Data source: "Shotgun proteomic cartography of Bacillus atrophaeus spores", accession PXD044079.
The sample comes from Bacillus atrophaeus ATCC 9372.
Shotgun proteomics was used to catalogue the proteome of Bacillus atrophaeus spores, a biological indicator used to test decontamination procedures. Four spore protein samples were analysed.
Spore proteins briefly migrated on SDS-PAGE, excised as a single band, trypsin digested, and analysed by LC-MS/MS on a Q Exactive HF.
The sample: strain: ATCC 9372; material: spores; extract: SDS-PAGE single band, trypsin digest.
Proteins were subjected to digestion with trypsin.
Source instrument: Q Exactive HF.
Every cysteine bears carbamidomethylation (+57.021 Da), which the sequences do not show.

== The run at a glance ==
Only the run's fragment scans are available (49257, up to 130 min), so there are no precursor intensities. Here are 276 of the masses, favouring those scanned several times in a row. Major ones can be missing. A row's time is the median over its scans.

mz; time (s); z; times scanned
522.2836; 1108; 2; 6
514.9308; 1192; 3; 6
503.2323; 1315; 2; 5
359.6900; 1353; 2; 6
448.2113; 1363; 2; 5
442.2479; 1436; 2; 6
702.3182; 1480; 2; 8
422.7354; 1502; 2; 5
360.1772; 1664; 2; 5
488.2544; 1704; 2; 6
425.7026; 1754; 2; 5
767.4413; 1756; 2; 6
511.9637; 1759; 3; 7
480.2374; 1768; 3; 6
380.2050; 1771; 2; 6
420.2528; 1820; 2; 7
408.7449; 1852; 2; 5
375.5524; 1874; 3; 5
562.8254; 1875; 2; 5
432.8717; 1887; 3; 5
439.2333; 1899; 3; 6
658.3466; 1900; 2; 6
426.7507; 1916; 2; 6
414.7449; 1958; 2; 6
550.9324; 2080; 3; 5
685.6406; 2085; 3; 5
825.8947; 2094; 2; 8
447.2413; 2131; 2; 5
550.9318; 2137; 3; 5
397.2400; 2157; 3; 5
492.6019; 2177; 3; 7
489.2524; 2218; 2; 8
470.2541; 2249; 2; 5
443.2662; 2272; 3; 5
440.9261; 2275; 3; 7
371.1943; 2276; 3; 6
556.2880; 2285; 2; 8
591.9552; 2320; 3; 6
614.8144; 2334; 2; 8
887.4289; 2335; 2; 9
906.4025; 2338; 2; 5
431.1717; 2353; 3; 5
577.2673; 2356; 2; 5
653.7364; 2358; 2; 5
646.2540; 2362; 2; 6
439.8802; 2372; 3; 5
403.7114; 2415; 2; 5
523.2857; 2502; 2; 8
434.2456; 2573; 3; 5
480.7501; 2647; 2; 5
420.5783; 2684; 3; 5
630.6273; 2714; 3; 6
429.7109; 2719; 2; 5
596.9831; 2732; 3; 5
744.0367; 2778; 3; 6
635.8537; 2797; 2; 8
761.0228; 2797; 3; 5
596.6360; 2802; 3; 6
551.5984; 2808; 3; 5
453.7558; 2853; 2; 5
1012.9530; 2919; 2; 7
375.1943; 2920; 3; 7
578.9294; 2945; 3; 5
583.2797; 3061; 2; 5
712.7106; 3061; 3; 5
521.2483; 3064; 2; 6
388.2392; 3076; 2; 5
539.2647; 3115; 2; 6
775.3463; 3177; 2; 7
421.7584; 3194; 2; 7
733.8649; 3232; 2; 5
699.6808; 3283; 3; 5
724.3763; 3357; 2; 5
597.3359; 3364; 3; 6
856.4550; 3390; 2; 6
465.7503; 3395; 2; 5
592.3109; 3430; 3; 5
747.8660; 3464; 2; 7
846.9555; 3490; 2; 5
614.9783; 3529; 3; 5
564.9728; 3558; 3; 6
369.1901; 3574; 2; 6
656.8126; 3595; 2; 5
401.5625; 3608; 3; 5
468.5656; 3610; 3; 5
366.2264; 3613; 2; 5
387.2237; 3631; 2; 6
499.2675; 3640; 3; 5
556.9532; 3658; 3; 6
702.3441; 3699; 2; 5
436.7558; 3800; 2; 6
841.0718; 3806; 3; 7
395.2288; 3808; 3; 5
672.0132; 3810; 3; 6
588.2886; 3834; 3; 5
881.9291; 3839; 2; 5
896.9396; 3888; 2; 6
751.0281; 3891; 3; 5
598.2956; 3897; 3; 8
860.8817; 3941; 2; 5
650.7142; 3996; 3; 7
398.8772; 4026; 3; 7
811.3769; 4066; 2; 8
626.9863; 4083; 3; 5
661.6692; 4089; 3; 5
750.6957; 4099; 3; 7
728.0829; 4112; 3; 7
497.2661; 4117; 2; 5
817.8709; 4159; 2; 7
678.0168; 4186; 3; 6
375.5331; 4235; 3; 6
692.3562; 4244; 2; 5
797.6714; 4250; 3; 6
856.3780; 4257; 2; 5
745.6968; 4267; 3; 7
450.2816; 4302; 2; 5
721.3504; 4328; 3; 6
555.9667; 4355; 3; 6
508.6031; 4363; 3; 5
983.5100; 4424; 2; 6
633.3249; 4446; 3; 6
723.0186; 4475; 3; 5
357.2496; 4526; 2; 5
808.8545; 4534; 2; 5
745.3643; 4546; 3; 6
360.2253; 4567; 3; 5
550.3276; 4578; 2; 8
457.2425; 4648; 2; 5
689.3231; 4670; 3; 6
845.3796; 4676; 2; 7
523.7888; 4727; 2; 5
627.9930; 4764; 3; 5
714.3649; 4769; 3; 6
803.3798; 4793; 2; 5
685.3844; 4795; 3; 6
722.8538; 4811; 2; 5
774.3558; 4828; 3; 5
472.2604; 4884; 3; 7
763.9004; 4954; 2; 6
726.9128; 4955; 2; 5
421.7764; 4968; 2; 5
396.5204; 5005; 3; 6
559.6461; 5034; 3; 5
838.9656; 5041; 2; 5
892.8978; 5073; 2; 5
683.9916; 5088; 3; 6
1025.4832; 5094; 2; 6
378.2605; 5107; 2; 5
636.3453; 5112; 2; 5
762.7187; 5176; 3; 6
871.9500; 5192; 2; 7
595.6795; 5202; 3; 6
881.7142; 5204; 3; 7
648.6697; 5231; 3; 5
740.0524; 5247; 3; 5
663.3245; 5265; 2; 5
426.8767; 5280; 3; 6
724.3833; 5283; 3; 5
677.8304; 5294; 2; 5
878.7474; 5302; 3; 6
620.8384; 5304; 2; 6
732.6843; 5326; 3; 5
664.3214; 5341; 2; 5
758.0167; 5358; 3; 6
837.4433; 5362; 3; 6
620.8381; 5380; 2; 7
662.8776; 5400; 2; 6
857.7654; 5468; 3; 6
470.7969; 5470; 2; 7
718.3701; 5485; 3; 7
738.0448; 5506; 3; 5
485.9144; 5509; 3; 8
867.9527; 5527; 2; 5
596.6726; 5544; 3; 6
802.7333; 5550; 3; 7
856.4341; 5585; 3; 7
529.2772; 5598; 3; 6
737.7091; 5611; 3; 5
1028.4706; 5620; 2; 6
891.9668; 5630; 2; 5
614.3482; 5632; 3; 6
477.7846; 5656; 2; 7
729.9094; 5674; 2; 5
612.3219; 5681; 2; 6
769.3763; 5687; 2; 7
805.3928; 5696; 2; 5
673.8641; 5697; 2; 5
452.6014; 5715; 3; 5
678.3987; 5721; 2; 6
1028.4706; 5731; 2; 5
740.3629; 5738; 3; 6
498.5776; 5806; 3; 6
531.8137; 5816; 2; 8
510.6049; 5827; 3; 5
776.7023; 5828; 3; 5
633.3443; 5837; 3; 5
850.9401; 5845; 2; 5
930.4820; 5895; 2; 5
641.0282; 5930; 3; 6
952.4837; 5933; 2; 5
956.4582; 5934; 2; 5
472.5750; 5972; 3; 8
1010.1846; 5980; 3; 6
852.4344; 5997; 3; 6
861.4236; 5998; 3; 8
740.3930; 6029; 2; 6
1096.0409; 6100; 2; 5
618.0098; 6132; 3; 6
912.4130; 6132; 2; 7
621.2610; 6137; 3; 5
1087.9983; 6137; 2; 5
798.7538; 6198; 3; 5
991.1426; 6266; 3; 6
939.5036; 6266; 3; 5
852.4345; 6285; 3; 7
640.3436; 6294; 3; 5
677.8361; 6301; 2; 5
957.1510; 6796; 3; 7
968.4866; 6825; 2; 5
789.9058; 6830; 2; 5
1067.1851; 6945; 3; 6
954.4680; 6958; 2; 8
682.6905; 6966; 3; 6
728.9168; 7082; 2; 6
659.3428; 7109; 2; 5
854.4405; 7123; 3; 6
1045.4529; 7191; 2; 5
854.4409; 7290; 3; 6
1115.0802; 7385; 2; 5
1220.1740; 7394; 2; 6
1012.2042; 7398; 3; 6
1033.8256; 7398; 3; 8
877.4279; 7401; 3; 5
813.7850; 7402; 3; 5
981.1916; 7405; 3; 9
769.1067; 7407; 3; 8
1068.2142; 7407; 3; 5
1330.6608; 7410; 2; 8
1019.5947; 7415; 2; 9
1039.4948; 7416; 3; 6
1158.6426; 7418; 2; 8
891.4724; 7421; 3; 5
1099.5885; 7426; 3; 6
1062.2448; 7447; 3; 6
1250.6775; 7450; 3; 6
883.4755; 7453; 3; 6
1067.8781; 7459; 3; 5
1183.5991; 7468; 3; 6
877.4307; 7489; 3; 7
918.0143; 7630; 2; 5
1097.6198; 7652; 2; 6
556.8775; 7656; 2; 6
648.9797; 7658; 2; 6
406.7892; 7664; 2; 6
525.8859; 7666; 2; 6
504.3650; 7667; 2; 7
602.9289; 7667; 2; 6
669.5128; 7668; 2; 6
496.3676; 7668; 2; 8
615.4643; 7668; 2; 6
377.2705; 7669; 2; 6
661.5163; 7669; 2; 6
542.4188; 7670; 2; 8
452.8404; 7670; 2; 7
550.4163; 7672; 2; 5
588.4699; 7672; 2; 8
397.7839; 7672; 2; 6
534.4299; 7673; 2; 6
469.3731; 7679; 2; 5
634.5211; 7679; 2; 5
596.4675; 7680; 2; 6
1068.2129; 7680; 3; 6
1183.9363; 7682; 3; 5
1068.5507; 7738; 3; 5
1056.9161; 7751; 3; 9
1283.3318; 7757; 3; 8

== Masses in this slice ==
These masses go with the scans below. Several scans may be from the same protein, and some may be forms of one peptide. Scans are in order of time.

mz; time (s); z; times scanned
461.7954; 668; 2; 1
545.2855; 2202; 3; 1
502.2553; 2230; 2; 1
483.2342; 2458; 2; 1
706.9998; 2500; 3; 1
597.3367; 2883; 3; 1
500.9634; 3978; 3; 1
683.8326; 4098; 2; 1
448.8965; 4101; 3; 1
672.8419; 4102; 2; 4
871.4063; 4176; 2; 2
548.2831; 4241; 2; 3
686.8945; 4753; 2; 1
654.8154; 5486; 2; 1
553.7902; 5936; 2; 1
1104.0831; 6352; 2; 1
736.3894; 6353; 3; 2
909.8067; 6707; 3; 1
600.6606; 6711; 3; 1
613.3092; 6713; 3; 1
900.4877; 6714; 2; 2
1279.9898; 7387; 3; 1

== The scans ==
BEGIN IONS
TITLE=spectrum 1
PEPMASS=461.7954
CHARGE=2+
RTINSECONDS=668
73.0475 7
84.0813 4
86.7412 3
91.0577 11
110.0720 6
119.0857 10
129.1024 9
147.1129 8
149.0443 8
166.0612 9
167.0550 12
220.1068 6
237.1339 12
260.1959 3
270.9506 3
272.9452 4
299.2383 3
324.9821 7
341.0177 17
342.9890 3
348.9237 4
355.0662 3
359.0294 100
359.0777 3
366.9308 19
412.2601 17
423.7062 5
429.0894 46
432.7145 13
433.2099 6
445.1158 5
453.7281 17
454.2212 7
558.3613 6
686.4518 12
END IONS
Rank 1: VHKGQILK
Posterior probability: 99%
Source protein: YcgI (BATR1942_20200, A0ABM5M489)
Annotated peaks: y1 +K 147.1129, y2 +L 260.1959, y5 +GQI 558.3613, y6 +K 686.4518, y7(2+) +H 412.2601, b2 +VH 237.1339, y1-H2O 129.1024, immonium K-NH3 84.0813, immonium H 110.0720

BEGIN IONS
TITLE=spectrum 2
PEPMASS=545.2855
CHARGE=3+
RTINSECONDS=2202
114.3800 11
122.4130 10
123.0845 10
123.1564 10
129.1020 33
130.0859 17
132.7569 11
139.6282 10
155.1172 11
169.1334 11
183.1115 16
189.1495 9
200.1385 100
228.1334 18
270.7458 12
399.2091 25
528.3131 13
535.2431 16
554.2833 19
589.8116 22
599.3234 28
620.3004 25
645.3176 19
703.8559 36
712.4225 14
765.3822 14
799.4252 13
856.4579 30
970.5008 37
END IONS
Rank 1: NIVEAHNGSITVHSR
Posterior probability: 99%
Source protein: histidine kinase (BATR1942_09435, A0ABM5LY18)
Annotated peaks: y3 +HSR 399.2091, y5 +TV 599.3234, y8 +GSI 856.4579, y9 +N 970.5008, y10(2+) +H 554.2833, y13(2+) +VEA 703.8559, b2 +NI 228.1334, y12-H2O(2+) 645.3176, a2 200.1385

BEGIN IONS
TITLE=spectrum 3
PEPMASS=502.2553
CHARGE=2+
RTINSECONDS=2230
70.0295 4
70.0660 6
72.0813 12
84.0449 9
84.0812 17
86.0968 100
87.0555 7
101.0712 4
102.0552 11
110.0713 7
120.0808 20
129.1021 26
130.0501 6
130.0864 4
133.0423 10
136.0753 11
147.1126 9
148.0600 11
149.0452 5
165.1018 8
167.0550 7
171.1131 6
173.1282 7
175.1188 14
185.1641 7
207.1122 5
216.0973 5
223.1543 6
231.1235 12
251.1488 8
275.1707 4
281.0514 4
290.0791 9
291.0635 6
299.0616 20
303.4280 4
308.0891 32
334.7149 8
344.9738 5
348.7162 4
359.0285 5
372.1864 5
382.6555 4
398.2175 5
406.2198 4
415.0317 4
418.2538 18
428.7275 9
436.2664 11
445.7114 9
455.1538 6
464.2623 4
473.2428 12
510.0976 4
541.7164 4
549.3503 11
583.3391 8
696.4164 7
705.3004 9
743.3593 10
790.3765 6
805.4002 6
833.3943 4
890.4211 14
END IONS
Rank 1: IGKHIFCE
Posterior probability: 99%
Source protein: Spore cortex-lytic enzyme (BATR1942_09345, A0ABM5LYN7)
Annotated peaks: y1 +E 148.0600, y2 +C 308.0891, y3 +F 455.1538, y5 +HI 705.3004, y6 +K 833.3943, y7 +G 890.4211, y7(2+) 445.7114, b2 +IG 171.1131, b4 +KH 436.2664, b5 +I 549.3503, b6 +F 696.4164, b6(2+) 348.7162, b7(2+) +C 428.7275, y1-H2O 130.0501, y2-H2O 290.0791, b4-H2O 418.2538, int. HI-CO 223.1543, int. HI 251.1488, int. HIF 398.2175, immonium E-H2O 84.0449, immonium K-NH3 84.0812, immonium L/I 86.0968, immonium E 102.0552, immonium H 110.0713, immonium F 120.0808, immonium C(cam) 133.0423

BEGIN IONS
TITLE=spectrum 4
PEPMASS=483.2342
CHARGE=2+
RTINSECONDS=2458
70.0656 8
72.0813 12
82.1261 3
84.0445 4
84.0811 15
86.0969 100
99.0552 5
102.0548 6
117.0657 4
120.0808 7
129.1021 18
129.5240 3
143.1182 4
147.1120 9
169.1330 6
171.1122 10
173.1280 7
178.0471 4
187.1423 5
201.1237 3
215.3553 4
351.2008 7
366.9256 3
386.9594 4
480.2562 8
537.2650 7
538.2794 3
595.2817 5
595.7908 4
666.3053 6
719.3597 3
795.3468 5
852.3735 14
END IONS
Rank 1: LGEEGEGFK
Posterior probability: 99%
Source protein: Acyl-CoA dehydrogenase (BATR1942_16545, A0ABM5M279)
Annotated peaks: y1 +K 147.1120, y3 +GF 351.2008, y5 +GE 537.2650, y6 +E 666.3053, y7 +E 795.3468, y8 +G 852.3735, b2 +LG 171.1122, y1-H2O 129.1021, a2 143.1182, immonium E-H2O 84.0445, immonium K-NH3 84.0811, immonium L/I 86.0969, immonium E 102.0548, immonium F 120.0808

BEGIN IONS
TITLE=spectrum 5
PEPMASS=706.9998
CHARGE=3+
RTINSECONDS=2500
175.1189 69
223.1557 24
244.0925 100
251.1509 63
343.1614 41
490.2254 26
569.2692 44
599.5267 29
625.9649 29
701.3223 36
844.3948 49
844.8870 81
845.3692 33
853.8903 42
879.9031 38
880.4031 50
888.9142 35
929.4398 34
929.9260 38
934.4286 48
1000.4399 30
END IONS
Rank 1: NEVAPSAAERDEQERFDR
Posterior probability: 60%
Source protein: Acyl-CoA dehydrogenase (BATR1942_16545, A0ABM5M279), if the peptide is right
Annotated peaks: y1 +R 175.1189, y15(2+) 888.9142, y16(3+) +V 625.9649, b2 +NE 244.0925, b3 +V 343.1614, y14-H2O(2+) 844.3948, y14-NH3(2+) 844.8870, y15-H2O(2+) 879.9031, y15-NH3(2+) 880.4031, y16-H2O(2+) 929.4398, precursor-NH3(3+) 701.3223

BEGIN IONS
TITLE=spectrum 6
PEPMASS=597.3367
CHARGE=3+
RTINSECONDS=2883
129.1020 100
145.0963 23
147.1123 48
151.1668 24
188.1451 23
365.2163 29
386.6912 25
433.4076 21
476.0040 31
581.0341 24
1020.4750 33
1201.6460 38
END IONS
Rank 1: KQFGKPVAEQQAIAFK
Posterior probability: 60%
Source protein: Acyl-CoA dehydrogenase (BATR1942_16545, A0ABM5M279), if the peptide is right
Annotated peaks: y1 +K 147.1123, y3 +AF 365.2163, y11 1201.6460, y1-H2O 129.1020

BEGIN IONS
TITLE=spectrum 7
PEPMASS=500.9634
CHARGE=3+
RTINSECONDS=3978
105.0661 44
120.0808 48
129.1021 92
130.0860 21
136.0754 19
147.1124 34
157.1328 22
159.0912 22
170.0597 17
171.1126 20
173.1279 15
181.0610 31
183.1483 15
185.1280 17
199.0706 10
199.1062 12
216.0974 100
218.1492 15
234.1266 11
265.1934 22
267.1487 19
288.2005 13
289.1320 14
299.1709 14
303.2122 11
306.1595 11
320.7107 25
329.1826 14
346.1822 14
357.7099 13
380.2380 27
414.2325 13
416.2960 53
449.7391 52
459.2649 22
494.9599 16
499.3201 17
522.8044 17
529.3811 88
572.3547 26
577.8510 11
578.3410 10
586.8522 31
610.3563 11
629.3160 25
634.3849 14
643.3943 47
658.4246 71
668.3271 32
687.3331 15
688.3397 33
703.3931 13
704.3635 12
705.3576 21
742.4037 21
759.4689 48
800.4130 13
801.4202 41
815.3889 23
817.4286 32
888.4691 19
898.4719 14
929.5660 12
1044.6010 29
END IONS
Rank 1: SQIKDGLTEILRK
Posterior probability: 99%
Source protein: YloU (BATR1942_05710, A0ABM5LWK9)
Annotated peaks: y1 +K 147.1124, y2 +R 303.2122, y3 +L 416.2960, y4 +I 529.3811, y4(2+) 265.1934, y5 +E 658.4246, y6 +T 759.4689, y6(2+) 380.2380, y8 +GL 929.5660, y9 +D 1044.6010, y9(2+) 522.8044, y10(2+) +K 586.8522, y11(2+) +I 643.3943, b2 +SQ 216.0974, b3 +I 329.1826, b6 +KDG 629.3160, b7 +L 742.4037, y1-H2O 129.1021, y1-NH3 130.0860, y5-H2O(2+) 320.7107, y10-H2O(2+) 577.8510, y10-NH3(2+) 578.3410, y11-H2O(2+) 634.3849, b2-NH3 199.0706, b6-H2O(2+) 306.1595, precursor-H2O(3+) 494.9599, int. GL 171.1126, int. IKDG 414.2325

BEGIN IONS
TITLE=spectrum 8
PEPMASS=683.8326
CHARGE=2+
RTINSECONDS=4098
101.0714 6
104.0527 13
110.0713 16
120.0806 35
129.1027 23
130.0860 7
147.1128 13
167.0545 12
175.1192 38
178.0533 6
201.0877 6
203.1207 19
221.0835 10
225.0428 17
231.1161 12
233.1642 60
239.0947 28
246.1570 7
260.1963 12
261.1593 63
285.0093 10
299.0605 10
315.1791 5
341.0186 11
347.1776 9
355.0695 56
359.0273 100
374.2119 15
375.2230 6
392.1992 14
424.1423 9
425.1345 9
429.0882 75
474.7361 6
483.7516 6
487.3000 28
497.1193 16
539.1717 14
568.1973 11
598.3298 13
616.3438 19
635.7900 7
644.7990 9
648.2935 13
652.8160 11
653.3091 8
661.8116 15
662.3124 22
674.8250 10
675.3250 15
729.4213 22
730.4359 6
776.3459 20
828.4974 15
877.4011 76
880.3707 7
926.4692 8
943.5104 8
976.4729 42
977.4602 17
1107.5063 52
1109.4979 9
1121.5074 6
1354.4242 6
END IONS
Rank 1: GATGDDVIELQAR + a sodium ion in place of a proton (+21.982 Da) (site open)
Posterior probability: 90%
Source protein: Spore cortex-lytic enzyme (BATR1942_09345, A0ABM5LYN7)
Annotated peaks: y1 +R 175.1192, y2 +A 246.1570, y3 +Q 374.2119, y4 +L 487.3000, y5 +E 616.3438, y6 +I 729.4213, y7 +V 828.4974, y8 +D 943.5104, b5 424.1423, b6 +D 539.1717, b9 +VIE 880.3707, b11 +LQ 1121.5074, y5-H2O 598.3298, a2 101.0714, precursor-H2O(2+) 674.8250, precursor-NH3(2+) 675.3250

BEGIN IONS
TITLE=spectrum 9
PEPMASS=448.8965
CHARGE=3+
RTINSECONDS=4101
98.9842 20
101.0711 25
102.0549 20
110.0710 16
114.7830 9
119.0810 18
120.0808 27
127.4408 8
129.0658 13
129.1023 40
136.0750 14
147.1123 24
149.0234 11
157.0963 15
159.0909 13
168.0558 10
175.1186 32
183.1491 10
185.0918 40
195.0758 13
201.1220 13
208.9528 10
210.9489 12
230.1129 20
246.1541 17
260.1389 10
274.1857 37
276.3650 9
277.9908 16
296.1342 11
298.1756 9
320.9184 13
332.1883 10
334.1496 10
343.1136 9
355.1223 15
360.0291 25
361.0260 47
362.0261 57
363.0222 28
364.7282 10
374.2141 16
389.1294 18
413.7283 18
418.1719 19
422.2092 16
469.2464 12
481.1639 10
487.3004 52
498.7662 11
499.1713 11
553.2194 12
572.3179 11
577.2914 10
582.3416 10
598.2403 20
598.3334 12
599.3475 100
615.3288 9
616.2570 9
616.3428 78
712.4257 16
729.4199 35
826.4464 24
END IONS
Compared with scan 8, the neutral mass is about 21.98 Da lighter. Shared peaks include that scan's y1, y2, y3, y4, y5 and y6.
Rank 1: GATGDDVIELQAR
Posterior probability: 99%
Source protein: Spore cortex-lytic enzyme (BATR1942_09345, A0ABM5LYN7)
Annotated peaks: y1 +R 175.1186, y2 +A 246.1541, y3 +Q 374.2141, y4 +L 487.3004, y5 +E 616.3428, y6 +I 729.4199, b2 +GA 129.0658, b3 +T 230.1129, b7 616.2570, y5-H2O 598.3334, b7-H2O 598.2403, a2 101.0711, int. TGDD 389.1294, immonium E 102.0549

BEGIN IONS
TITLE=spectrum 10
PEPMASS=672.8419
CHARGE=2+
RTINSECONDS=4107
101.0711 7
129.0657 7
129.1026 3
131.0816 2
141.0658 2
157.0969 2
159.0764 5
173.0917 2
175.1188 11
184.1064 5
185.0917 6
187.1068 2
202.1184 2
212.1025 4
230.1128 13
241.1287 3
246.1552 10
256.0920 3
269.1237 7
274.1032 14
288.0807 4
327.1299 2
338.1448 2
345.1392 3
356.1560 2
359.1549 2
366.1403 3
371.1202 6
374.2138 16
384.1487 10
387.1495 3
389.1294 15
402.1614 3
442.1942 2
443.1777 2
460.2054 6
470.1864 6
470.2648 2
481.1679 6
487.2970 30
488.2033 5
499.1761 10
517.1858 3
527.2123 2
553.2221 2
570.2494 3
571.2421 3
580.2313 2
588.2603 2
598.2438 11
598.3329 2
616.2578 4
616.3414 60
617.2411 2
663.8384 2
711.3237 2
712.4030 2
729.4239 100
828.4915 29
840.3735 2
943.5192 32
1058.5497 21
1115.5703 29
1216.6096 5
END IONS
Same neutral mass as scan 9, in a different charge state and at about the same time. The peaks in common include that scan's b3, b7, y1, y2, y3, y4, y5 and y6.
Rank 1: GATGDDVIELQAR
Posterior probability: 99%
Source protein: Spore cortex-lytic enzyme (BATR1942_09345, A0ABM5LYN7)
Annotated peaks: y1 +R 175.1188, y2 +A 246.1552, y3 +Q 374.2138, y4 +L 487.2970, y5 +E 616.3414, y6 +I 729.4239, y7 +V 828.4915, y8 +D 943.5192, y9 +D 1058.5497, y10 +G 1115.5703, y11 +T 1216.6096, b2 +GA 129.0657, b3 +T 230.1128, b5 +GD 402.1614, b6 +D 517.1858, b7 +V 616.2578, y5-H2O 598.3329, y6-NH3 712.4030, b3-H2O 212.1025, b4-H2O 269.1237, b5-H2O 384.1487, b6-H2O 499.1761, b7-H2O 598.2438, b8-H2O 711.3237, b9-H2O 840.3735, a2 101.0711, a3 202.1184, a7 588.2603, precursor-H2O(2+) 663.8384, int. TG-CO 131.0816, int. TG-H2O 141.0658, int. TG 159.0764, int. AT 173.0917, int. TGD-H2O 256.0920, int. TGD 274.1032, int. GDD 288.0807, int. ATGD 345.1392, int. GDDV 387.1495, int. TGDD 389.1294

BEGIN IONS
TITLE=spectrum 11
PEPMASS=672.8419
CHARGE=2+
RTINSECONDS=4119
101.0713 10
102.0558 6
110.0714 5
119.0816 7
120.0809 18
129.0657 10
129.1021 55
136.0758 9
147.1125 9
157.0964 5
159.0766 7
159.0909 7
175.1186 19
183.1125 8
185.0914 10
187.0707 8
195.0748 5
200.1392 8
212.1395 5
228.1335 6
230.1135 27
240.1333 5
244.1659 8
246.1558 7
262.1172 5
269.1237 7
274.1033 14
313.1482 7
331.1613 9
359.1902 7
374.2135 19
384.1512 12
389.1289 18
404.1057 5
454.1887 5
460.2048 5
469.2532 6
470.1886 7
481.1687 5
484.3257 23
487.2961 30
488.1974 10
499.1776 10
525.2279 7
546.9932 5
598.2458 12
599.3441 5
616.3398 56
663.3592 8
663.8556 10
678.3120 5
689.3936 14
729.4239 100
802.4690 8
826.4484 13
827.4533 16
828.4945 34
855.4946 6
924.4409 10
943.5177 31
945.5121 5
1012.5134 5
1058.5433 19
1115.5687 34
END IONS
Same precursor as scan 10 and at about the same time. Shared peaks include scan 10's y3, y4, y5, y6, y7, y8, y9 and y10.
Rank 1: GATGDDVIELQAR
Posterior probability: 99%
Source protein: Spore cortex-lytic enzyme (BATR1942_09345, A0ABM5LYN7)
Annotated peaks: y1 +R 175.1186, y2 +A 246.1558, y3 +Q 374.2135, y4 +L 487.2961, y5 +E 616.3398, y6 +I 729.4239, y7 +V 828.4945, y8 +D 943.5177, y9 +D 1058.5433, y10 +G 1115.5687, b2 +GA 129.0657, b3 +T 230.1135, b4-H2O 269.1237, b5-H2O 384.1512, b6-H2O 499.1776, b7-H2O 598.2458, a2 101.0713, int. TG 159.0766, int. TGD 274.1033, int. TGDD 389.1289, immonium E 102.0558

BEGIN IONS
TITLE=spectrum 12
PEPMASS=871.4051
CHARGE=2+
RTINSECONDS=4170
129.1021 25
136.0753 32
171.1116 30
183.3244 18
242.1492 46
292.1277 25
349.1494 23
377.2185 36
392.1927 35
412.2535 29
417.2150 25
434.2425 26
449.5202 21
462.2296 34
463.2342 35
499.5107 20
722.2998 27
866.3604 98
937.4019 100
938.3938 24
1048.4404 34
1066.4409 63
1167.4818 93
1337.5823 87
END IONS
Rank 1: IGAYGLTEAGSGSDAGGMK
Posterior probability: 99%
Source protein: Acyl-CoA dehydrogenase (BATR1942_16545, A0ABM5M279)
Annotated peaks: y4 392.1927, y5 +A 463.2342, y8 +GSD 722.2998, y10 +GS 866.3604, y11 +A 937.4019, y12 +E 1066.4409, y13 +T 1167.4818, y15 +GL 1337.5823, b2 +IG 171.1116, b3 +A 242.1492, b5 +YG 462.2296, y1-H2O 129.1021, y12-H2O 1048.4404, int. GAY 292.1277, int. GAYG 349.1494, immonium Y 136.0753

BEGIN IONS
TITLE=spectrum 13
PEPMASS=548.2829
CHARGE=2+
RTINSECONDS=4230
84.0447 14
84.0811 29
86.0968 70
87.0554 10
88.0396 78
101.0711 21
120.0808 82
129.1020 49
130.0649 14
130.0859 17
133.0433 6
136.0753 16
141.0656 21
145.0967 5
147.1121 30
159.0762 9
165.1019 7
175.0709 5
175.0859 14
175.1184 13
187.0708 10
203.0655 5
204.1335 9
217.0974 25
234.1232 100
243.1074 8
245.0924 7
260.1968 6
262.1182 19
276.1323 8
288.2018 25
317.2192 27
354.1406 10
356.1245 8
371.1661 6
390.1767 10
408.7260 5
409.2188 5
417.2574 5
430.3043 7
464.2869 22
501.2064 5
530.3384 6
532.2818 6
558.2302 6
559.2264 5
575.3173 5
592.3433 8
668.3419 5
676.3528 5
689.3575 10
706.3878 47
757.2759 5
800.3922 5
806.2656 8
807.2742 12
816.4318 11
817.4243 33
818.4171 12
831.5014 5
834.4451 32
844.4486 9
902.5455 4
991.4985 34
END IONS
Rank 1: NFQNQFGLK
Posterior probability: 99%
Source protein: Spore cortex-lytic enzyme (BATR1942_09345, A0ABM5LYN7)
Annotated peaks: y1 +K 147.1121, y2 +L 260.1968, y3 +G 317.2192, y4 +F 464.2869, y5 +Q 592.3433, y6 +N 706.3878, y7 +Q 834.4451, b2 +NF 262.1182, b3 +Q 390.1767, y1-H2O 129.1020, y1-NH3 130.0859, y5-NH3 575.3173, y6-NH3 689.3575, y7-NH3 817.4243, b2-NH3 245.0924, a1 87.0554, a2 234.1232, int. QN 243.1074, int. FQ 276.1323, int. QNQ 371.1661, immonium Q-NH3 84.0447, immonium K-NH3 84.0811, immonium L/I 86.0968, immonium Q 101.0711, immonium F 120.0808

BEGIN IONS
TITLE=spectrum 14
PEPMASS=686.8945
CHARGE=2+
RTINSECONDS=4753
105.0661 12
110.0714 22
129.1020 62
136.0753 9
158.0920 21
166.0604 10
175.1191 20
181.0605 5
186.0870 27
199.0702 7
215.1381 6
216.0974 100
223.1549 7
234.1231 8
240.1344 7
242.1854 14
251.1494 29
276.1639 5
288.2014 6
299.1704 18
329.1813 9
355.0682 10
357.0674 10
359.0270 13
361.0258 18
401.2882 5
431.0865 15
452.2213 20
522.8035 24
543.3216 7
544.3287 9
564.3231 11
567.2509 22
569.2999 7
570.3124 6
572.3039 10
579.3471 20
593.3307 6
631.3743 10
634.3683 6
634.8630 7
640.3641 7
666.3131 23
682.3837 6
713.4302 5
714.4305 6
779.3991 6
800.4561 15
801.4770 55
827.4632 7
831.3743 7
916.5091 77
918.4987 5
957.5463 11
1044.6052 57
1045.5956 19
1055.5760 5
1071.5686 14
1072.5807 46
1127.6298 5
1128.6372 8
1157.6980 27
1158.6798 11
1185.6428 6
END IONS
Against scan 7, the neutral mass is about 128.09 Da lighter. Shared peaks include scan 7's b2 and b3. Moved by the same mass: that scan's y2 to 175.1191 (y1 here), y3 to 288.2014 (y2 here), y4 to 401.2882 (y3 here), y6 to 631.3743 (y5 here), y8 to 801.4770 (y7 here).
Rank 1: SQIKDGLTEILR
Posterior probability: 99%
Source protein: YloU (BATR1942_05710, A0ABM5LWK9)
Annotated peaks: y1 +R 175.1191, y2 +L 288.2014, y3 +I 401.2882, y5 +TE 631.3743, y7 +GL 801.4770, y8 +D 916.5091, y9 +K 1044.6052, y9(2+) 522.8035, y10 +I 1157.6980, y10(2+) 579.3471, b2 +SQ 216.0974, b3 +I 329.1813, b5 +KD 572.3039, y1-NH3 158.0920, y11-H2O(2+) 634.3683, y11-NH3(2+) 634.8630, b2-NH3 199.0702, int. LT 215.1381, int. IK 242.1854

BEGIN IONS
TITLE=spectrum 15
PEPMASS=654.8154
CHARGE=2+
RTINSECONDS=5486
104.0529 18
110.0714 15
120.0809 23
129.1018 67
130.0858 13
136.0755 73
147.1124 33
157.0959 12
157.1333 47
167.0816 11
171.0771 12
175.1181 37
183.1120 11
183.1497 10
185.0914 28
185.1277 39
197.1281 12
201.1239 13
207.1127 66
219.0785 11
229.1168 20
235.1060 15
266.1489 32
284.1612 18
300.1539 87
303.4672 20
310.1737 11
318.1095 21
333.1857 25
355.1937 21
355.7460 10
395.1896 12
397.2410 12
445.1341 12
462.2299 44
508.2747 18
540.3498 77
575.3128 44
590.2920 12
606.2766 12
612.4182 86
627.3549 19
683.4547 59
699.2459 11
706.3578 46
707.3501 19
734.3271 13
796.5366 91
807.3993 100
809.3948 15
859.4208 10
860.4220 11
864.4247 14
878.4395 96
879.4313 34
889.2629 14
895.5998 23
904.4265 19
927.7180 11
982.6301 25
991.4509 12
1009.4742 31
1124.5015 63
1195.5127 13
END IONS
Rank 1: LADMATMIEASR
Posterior probability: 99%
Source protein: Acyl-CoA dehydrogenase (BATR1942_16545, A0ABM5M279)
Annotated peaks: y1 +R 175.1181, y3 +AS 333.1857, y4 +E 462.2299, y5 +I 575.3128, y6 +M 706.3578, y7 +T 807.3993, y8 +A 878.4395, y9 +M 1009.4742, y10 +D 1124.5015, b2 +LA 185.1277, b3 +D 300.1539, y8-H2O 860.4220, a2 157.1333, int. ADM 318.1095, immonium M 104.0529

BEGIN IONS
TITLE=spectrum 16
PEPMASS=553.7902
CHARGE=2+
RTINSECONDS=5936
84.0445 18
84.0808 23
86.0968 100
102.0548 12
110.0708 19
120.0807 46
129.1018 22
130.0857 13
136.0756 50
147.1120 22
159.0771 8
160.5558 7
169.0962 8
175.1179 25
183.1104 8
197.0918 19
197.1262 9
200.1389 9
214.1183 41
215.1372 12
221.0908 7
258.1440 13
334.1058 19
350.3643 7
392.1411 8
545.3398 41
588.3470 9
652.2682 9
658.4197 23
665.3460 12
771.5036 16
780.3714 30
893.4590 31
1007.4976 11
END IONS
Rank 1: VNLDEFLEK
Posterior probability: 99%
Source protein: histidine kinase (BATR1942_09435, A0ABM5LY18)
Annotated peaks: y1 +K 147.1120, y5 665.3460, y6 +D 780.3714, y7 +L 893.4590, y8 +N 1007.4976, b2 +VN 214.1183, y1-H2O 129.1018, y1-NH3 130.0857, y2-H2O 258.1440, b2-NH3 197.0918, int. DEF 392.1411, immonium E-H2O 84.0445, immonium K-NH3 84.0808, immonium L/I 86.0968, immonium E 102.0548, immonium F 120.0807

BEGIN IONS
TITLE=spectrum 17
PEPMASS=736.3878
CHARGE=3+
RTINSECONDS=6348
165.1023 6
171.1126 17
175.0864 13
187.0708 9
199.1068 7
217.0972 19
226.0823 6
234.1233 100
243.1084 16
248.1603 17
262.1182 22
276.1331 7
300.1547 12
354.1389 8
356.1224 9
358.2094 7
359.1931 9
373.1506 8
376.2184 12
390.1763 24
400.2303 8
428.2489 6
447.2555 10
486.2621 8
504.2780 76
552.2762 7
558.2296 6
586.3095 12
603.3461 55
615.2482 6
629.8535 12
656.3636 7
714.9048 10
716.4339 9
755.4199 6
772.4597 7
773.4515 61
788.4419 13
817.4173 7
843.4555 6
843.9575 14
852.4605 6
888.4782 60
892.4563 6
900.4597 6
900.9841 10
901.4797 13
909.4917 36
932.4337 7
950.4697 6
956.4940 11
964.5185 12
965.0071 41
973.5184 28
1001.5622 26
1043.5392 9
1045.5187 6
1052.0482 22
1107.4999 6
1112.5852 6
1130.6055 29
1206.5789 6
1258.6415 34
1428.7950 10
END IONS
Relative to scan 13, the neutral mass is about 1111.59 Da heavier. Shared peaks include that scan's b2 and b3. Moved by the same mass: that scan's y3 to 1428.7950 (y14 here).
Rank 1: NFQNQFGLKEIDGLVGAQTK
Posterior probability: 99%
Source protein: Spore cortex-lytic enzyme (BATR1942_09345, A0ABM5LYN7)
Annotated peaks: y2 +TK 248.1603, y3 +Q 376.2184, y4 +A 447.2555, y5 +G 504.2780, y6 +V 603.3461, y7 +L 716.4339, y8 +G 773.4515, y9 +D 888.4782, y10 +I 1001.5622, y11 +E 1130.6055, y12(2+) +K 629.8535, y14 +GL 1428.7950, y14(2+) 714.9048, y15(2+) +F 788.4419, y17(2+) +NQ 909.4917, y18(2+) +Q 973.5184, b2 +NF 262.1182, b3 +Q 390.1763, b10 1206.5789, y3-H2O 358.2094, y3-NH3 359.1931, y5-H2O 486.2621, y11-H2O 1112.5852, y16-NH3(2+) 843.9575, y17-NH3(2+) 900.9841, y18-H2O(2+) 964.5185, y18-NH3(2+) 965.0071, b3-NH3 373.1506, b5-NH3 615.2482, b8-NH3 932.4337, a2 234.1233, int. GL 171.1126, int. QN 243.1084, int. FQ 276.1331, int. GLKE 428.2489, y17-NH3(2+) M+1 901.4797

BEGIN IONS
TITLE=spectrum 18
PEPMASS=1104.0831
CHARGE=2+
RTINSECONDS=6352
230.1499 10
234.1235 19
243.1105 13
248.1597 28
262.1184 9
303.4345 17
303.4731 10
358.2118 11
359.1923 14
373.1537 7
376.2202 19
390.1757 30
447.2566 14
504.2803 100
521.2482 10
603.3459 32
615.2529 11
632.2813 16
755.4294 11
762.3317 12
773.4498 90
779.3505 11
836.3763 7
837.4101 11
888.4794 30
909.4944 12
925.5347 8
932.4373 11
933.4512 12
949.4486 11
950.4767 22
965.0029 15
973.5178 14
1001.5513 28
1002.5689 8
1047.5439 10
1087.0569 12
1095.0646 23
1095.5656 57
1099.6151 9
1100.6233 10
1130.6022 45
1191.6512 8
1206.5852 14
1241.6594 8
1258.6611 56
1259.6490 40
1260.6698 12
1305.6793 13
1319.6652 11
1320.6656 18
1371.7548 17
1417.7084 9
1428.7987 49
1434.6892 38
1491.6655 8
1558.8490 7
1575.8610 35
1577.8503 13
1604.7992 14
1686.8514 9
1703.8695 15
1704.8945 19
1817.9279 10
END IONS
Same neutral mass as scan 17, in a different charge state and at about the same time. Shared peaks include scan 17's y6, y8, y9, y10, y11, y14, y17(2+) and y18(2+).
Rank 1: NFQNQFGLKEIDGLVGAQTK
Posterior probability: 90%
Source protein: Spore cortex-lytic enzyme (BATR1942_09345, A0ABM5LYN7)
Annotated peaks: y2 +TK 248.1597, y3 +Q 376.2202, y4 +A 447.2566, y5 +G 504.2803, y6 +V 603.3459, y8 +GL 773.4498, y9 +D 888.4794, y10 +I 1001.5513, y11 +E 1130.6022, y14 +GLK 1428.7987, y15 +F 1575.8610, y17(2+) +NQ 909.4944, y18(2+) +Q 973.5178, b2 +NF 262.1184, b3 +Q 390.1757, b5 +NQ 632.2813, b6 +F 779.3505, b7 +G 836.3763, b8 +L 949.4486, b10 +KE 1206.5852, b11 +I 1319.6652, b12 +D 1434.6892, b14 +GL 1604.7992, b15 +V 1703.8695, y2-H2O 230.1499, y3-H2O 358.2118, y3-NH3 359.1923, y8-H2O 755.4294, y12-NH3 1241.6594, y15-NH3 1558.8490, y18-NH3(2+) 965.0029, b3-NH3 373.1537, b5-NH3 615.2529, b6-NH3 762.3317, b8-NH3 932.4373, b15-NH3 1686.8514, a2 234.1235, precursor-H2O(2+) 1095.0646, precursor-NH3(2+) 1095.5656, int. QN 243.1105

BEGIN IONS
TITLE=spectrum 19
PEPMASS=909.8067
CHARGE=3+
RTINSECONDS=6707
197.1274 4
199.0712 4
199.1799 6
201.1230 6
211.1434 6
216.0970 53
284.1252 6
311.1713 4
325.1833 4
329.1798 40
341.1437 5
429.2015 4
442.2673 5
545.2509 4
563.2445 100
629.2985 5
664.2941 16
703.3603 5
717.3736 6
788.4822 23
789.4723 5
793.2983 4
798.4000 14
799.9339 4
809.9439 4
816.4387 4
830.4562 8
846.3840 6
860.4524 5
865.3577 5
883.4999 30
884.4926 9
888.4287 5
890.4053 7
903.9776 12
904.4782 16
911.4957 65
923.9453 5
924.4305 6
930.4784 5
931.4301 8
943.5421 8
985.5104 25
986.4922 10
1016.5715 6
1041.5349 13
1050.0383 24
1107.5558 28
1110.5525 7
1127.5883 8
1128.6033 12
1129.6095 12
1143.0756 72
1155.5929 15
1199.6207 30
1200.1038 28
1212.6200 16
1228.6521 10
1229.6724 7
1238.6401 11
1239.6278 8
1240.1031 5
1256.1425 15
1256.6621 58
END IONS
Rank 1: SQLIADEYSTENVFIIDGIVSTRR picked at isotope +1
Posterior probability: 90%
Source protein: ACT domain-containing protein (BATR1942_06250, A0ABM5LWL3)
Annotated peaks: y7 788.4822, y9 +ID 1016.5715, y14(2+) 809.9439, y16(2+) +ST 903.9776, y17(2+) +Y 985.5104, y18(2+) +E 1050.0383, y19(2+) +D 1107.5558, y20(2+) +A 1143.0756, y21(2+) +I 1199.6207, y22(2+) +L 1256.1425, b2 +SQ 216.0970, b3 +L 329.1798, b4 +I 442.2673, y18-NH3(2+) 1041.5349, b2-NH3 199.0712, b3-H2O 311.1713, y16(2+) M+1 904.4782

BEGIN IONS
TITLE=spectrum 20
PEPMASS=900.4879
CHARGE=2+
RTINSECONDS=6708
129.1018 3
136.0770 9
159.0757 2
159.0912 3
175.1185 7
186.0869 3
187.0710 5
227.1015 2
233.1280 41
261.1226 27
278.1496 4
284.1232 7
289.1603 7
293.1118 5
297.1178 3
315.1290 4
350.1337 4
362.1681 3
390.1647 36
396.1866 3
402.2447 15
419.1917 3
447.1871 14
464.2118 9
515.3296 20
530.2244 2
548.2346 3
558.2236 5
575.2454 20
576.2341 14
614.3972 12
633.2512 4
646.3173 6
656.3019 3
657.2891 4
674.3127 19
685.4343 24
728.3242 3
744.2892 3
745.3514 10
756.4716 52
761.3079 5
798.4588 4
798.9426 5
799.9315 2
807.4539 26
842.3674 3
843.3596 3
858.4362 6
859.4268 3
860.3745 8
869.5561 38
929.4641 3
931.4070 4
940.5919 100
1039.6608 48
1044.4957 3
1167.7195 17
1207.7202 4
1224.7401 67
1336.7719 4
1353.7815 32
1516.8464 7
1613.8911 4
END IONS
Rank 1: GEPYEGQVAIAAVILNR
Posterior probability: 99%
Source protein: Spore cortex-lytic enzyme (BATR1942_09345, A0ABM5LYN7)
Annotated peaks: y1 +R 175.1185, y2 +N 289.1603, y3 +L 402.2447, y4 +I 515.3296, y5 +V 614.3972, y6 +A 685.4343, y7 +A 756.4716, y8 +I 869.5561, y9 +A 940.5919, y10 +V 1039.6608, y11 +Q 1167.7195, y12 +G 1224.7401, y13 +E 1353.7815, y14 +Y 1516.8464, y15 +P 1613.8911, y15(2+) 807.4539, b2 +GE 187.0710, b3 +P 284.1232, b4 +Y 447.1871, b5 +E 576.2341, b6 +G 633.2512, b7 +Q 761.3079, b8 +V 860.3745, b9 +A 931.4070, b10 +I 1044.4957, y12-NH3 1207.7202, y15-NH3(2+) 798.9426, b5-H2O 558.2236, b7-NH3 744.2892, b8-H2O 842.3674, a2 159.0757, a4 419.1917, a5 548.2346, int. GQ 186.0869, int. EP 227.1015, int. PY-CO 233.1280, int. PY 261.1226, int. YE 293.1118, int. EGQ-H2O 297.1178, int. EGQ 315.1290, int. YEG 350.1337, int. EPY 390.1647, int. PYEGQ 575.2454, int. PYEGQV 674.3127, immonium Y 136.0770

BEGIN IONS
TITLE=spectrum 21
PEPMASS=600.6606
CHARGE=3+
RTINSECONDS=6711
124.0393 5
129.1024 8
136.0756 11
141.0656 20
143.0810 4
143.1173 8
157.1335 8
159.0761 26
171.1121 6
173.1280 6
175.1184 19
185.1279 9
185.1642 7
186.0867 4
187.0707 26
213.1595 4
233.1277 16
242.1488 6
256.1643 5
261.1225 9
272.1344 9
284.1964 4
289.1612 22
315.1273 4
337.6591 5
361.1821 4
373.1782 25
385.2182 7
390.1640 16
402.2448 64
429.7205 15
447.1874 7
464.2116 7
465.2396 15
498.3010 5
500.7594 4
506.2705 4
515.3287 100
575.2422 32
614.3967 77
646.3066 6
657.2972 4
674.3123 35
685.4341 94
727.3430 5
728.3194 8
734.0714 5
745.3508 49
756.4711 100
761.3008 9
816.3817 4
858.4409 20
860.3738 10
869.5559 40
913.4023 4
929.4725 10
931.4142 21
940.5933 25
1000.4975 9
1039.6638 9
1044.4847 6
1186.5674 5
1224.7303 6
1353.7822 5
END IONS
The same neutral mass as scan 20, in a different charge state and at about the same time. Shared peaks include scan 20's y5, y6, y7, y8, y9, y10, y12 and y13.
Rank 1: GEPYEGQVAIAAVILNR
Posterior probability: 99%
Source protein: Spore cortex-lytic enzyme (BATR1942_09345, A0ABM5LYN7)
Annotated peaks: y1 +R 175.1184, y2 +N 289.1612, y3 +L 402.2448, y4 +I 515.3287, y5 +V 614.3967, y6 +A 685.4341, y7 +A 756.4711, y8 +I 869.5559, y9 +A 940.5933, y10 +V 1039.6638, y12 +GQ 1224.7303, y13 +E 1353.7822, b2 +GE 187.0707, b4 +PY 447.1874, b7 +EGQ 761.3008, b8 +V 860.3738, b9 +A 931.4142, b12 +IAA 1186.5674, y2-NH3 272.1344, y3-NH3 385.2182, y4-NH3 498.3010, b9-H2O 913.4023, a2 159.0761, int. AA 143.0810, int. VA-CO 143.1173, int. AI-CO 157.1335, int. VA 171.1121, int. AI 185.1279, int. VI-CO 185.1642, int. GQ 186.0867, int. VI 213.1595, int. PY-CO 233.1277, int. AAV 242.1488, int. AIA 256.1643, int. PY 261.1225, int. VAI 284.1964, int. EGQ 315.1273, int. EPY 390.1640, int. PYEGQ 575.2422, int. PYEGQV 674.3123, immonium Y 136.0756

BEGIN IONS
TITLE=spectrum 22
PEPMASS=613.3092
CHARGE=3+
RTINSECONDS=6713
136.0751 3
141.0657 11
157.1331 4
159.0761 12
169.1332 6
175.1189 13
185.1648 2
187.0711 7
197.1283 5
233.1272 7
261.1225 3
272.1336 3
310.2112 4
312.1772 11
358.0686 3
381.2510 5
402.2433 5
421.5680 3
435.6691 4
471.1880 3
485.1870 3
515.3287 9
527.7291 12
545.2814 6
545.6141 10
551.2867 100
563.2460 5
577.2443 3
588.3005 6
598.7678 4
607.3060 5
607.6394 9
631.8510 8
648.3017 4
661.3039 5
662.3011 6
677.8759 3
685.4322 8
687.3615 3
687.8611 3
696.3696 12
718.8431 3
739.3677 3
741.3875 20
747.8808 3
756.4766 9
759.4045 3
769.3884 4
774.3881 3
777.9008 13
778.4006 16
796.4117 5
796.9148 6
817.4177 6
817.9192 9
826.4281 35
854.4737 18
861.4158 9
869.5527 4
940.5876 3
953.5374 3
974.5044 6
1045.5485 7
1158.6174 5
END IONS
Against scan 20, this peptide measures about 37.94 Da heavier. Shared peaks include that scan's b2, y1, y3, y4, y6, y7, y8 and y9. Shifted by that mass, divided by the ion's charge: that scan's y15(2+) to 826.4281.
Rank 1: GEPYEGQVAIAAVILNR and a calcium ion in place of two protons (+37.947 Da), position not fixed by the fragments
Posterior probability: 90%
Source protein: Spore cortex-lytic enzyme (BATR1942_09345, A0ABM5LYN7)
Annotated peaks: y1 +R 175.1189, y3 +LN 402.2433, y4 +I 515.3287, y6 +AV 685.4322, y7 +A 756.4766, y8 +I 869.5527, y9 +A 940.5876, y13(2+) 696.3696, y14(2+) +Y 777.9008, y15(2+) +P 826.4281, y15(3+) 551.2867, b2 +GE 187.0711, y2-NH3 272.1336, y13-H2O(2+) 687.3615, y13-NH3(2+) 687.8611, y14-NH3(2+) 769.3884, y15-H2O(2+) 817.4177, y15-NH3(2+) 817.9192, a2 159.0761, precursor-H2O(3+) 607.3060, precursor-NH3(3+) 607.6394, immonium Y 136.0751, y14(2+) M+1 778.4006

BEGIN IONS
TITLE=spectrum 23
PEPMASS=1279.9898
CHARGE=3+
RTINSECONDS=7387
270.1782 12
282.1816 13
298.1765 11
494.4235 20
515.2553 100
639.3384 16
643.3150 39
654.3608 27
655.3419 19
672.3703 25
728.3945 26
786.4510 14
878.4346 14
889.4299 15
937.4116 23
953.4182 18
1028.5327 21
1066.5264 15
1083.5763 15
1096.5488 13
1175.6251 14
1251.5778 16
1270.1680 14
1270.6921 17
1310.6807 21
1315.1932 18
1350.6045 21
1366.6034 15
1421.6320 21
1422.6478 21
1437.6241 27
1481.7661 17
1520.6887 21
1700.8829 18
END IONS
Rank 1: INSPLFPNTVAGVIFEPLAFTAVADGQIYM[Oxidation]QPNER picked at isotope +2
Posterior probability: 60%
Source protein: Spore cortex-lytic enzyme (BATR1942_09345, A0ABM5LYN7), if the peptide is right
Annotated peaks: y4 515.2553, y5 +Q 643.3150, y7 +YM[Oxidation] 953.4182, y10 +GQI 1251.5778, y11 +D 1366.6034, b6 672.3703, b10 1083.5763, b6-H2O 654.3608, b6-NH3 655.3419, int. GVI 270.1782, int. PLA 282.1816, int. SPL 298.1765

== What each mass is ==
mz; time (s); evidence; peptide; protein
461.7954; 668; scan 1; VHKGQILK; YcgI (A0ABM5M489)
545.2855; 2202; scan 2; NIVEAHNGSITVHSR; histidine kinase (A0ABM5LY18)
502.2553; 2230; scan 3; IGKHIFCE; Spore cortex-lytic enzyme (A0ABM5LYN7)
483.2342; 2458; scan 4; LGEEGEGFK; Acyl-CoA dehydrogenase (A0ABM5M279)
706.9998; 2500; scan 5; NEVAPSAAERDEQERFDR (uncertain); Acyl-CoA dehydrogenase (A0ABM5M279), if the peptide is right
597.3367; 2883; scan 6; KQFGKPVAEQQAIAFK (uncertain); Acyl-CoA dehydrogenase (A0ABM5M279), if the peptide is right
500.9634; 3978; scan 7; SQIKDGLTEILRK; YloU (A0ABM5LWK9)
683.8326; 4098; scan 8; GATGDDVIELQAR with a sodium ion in place of a proton (+21.982 Da) (unlocalised); Spore cortex-lytic enzyme (A0ABM5LYN7)
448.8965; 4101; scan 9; GATGDDVIELQAR; Spore cortex-lytic enzyme (A0ABM5LYN7)
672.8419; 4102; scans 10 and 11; GATGDDVIELQAR; Spore cortex-lytic enzyme (A0ABM5LYN7)
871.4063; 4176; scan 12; IGAYGLTEAGSGSDAGGMK; Acyl-CoA dehydrogenase (A0ABM5M279)
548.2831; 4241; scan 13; NFQNQFGLK; Spore cortex-lytic enzyme (A0ABM5LYN7)
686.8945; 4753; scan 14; SQIKDGLTEILR; YloU (A0ABM5LWK9)
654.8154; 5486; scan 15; LADMATMIEASR; Acyl-CoA dehydrogenase (A0ABM5M279)
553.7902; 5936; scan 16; VNLDEFLEK; histidine kinase (A0ABM5LY18)
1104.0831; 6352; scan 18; NFQNQFGLKEIDGLVGAQTK; Spore cortex-lytic enzyme (A0ABM5LYN7)
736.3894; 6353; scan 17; NFQNQFGLKEIDGLVGAQTK; Spore cortex-lytic enzyme (A0ABM5LYN7)
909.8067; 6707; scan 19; SQLIADEYSTENVFIIDGIVSTRR picked at isotope +1; ACT domain-containing protein (A0ABM5LWL3)
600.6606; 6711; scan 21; GEPYEGQVAIAAVILNR; Spore cortex-lytic enzyme (A0ABM5LYN7)
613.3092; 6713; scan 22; GEPYEGQVAIAAVILNR with a calcium ion in place of two protons (+37.947 Da) (unlocalised); Spore cortex-lytic enzyme (A0ABM5LYN7)
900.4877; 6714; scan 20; GEPYEGQVAIAAVILNR; Spore cortex-lytic enzyme (A0ABM5LYN7)
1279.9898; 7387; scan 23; INSPLFPNTVAGVIFEPLAFTAVADGQIYM[Oxidation]QPNER picked at isotope +2 (uncertain); Spore cortex-lytic enzyme (A0ABM5LYN7), if the peptide is right

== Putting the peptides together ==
- Scans 2 and 16: 2 peptides of histidine kinase (BATR1942_09435, A0ABM5LY18). These scans cover residues 440-448 and 560-574 of its 595 residues.
- Scans 3, 8, 9, 10, 11, 13, 17, 18, 20, 21 and 22: 5 peptides of Spore cortex-lytic enzyme (BATR1942_09345, A0ABM5LYN7). These scans cover residues 38-50, 75-94, 210-226 and 302-309 of its 309 residues. Scan 23 may belong here too.
- Scans 4, 12 and 15: 3 peptides of Acyl-CoA dehydrogenase (BATR1942_16545, A0ABM5M279). These scans cover residues 120-138, 225-233 and 285-296 of its 379 residues. Scans 5 and 6 may belong here too.
- Scans 7 and 14: 2 peptides of YloU (BATR1942_05710, A0ABM5LWK9). These scans cover residues 40-52 of its 120 residues.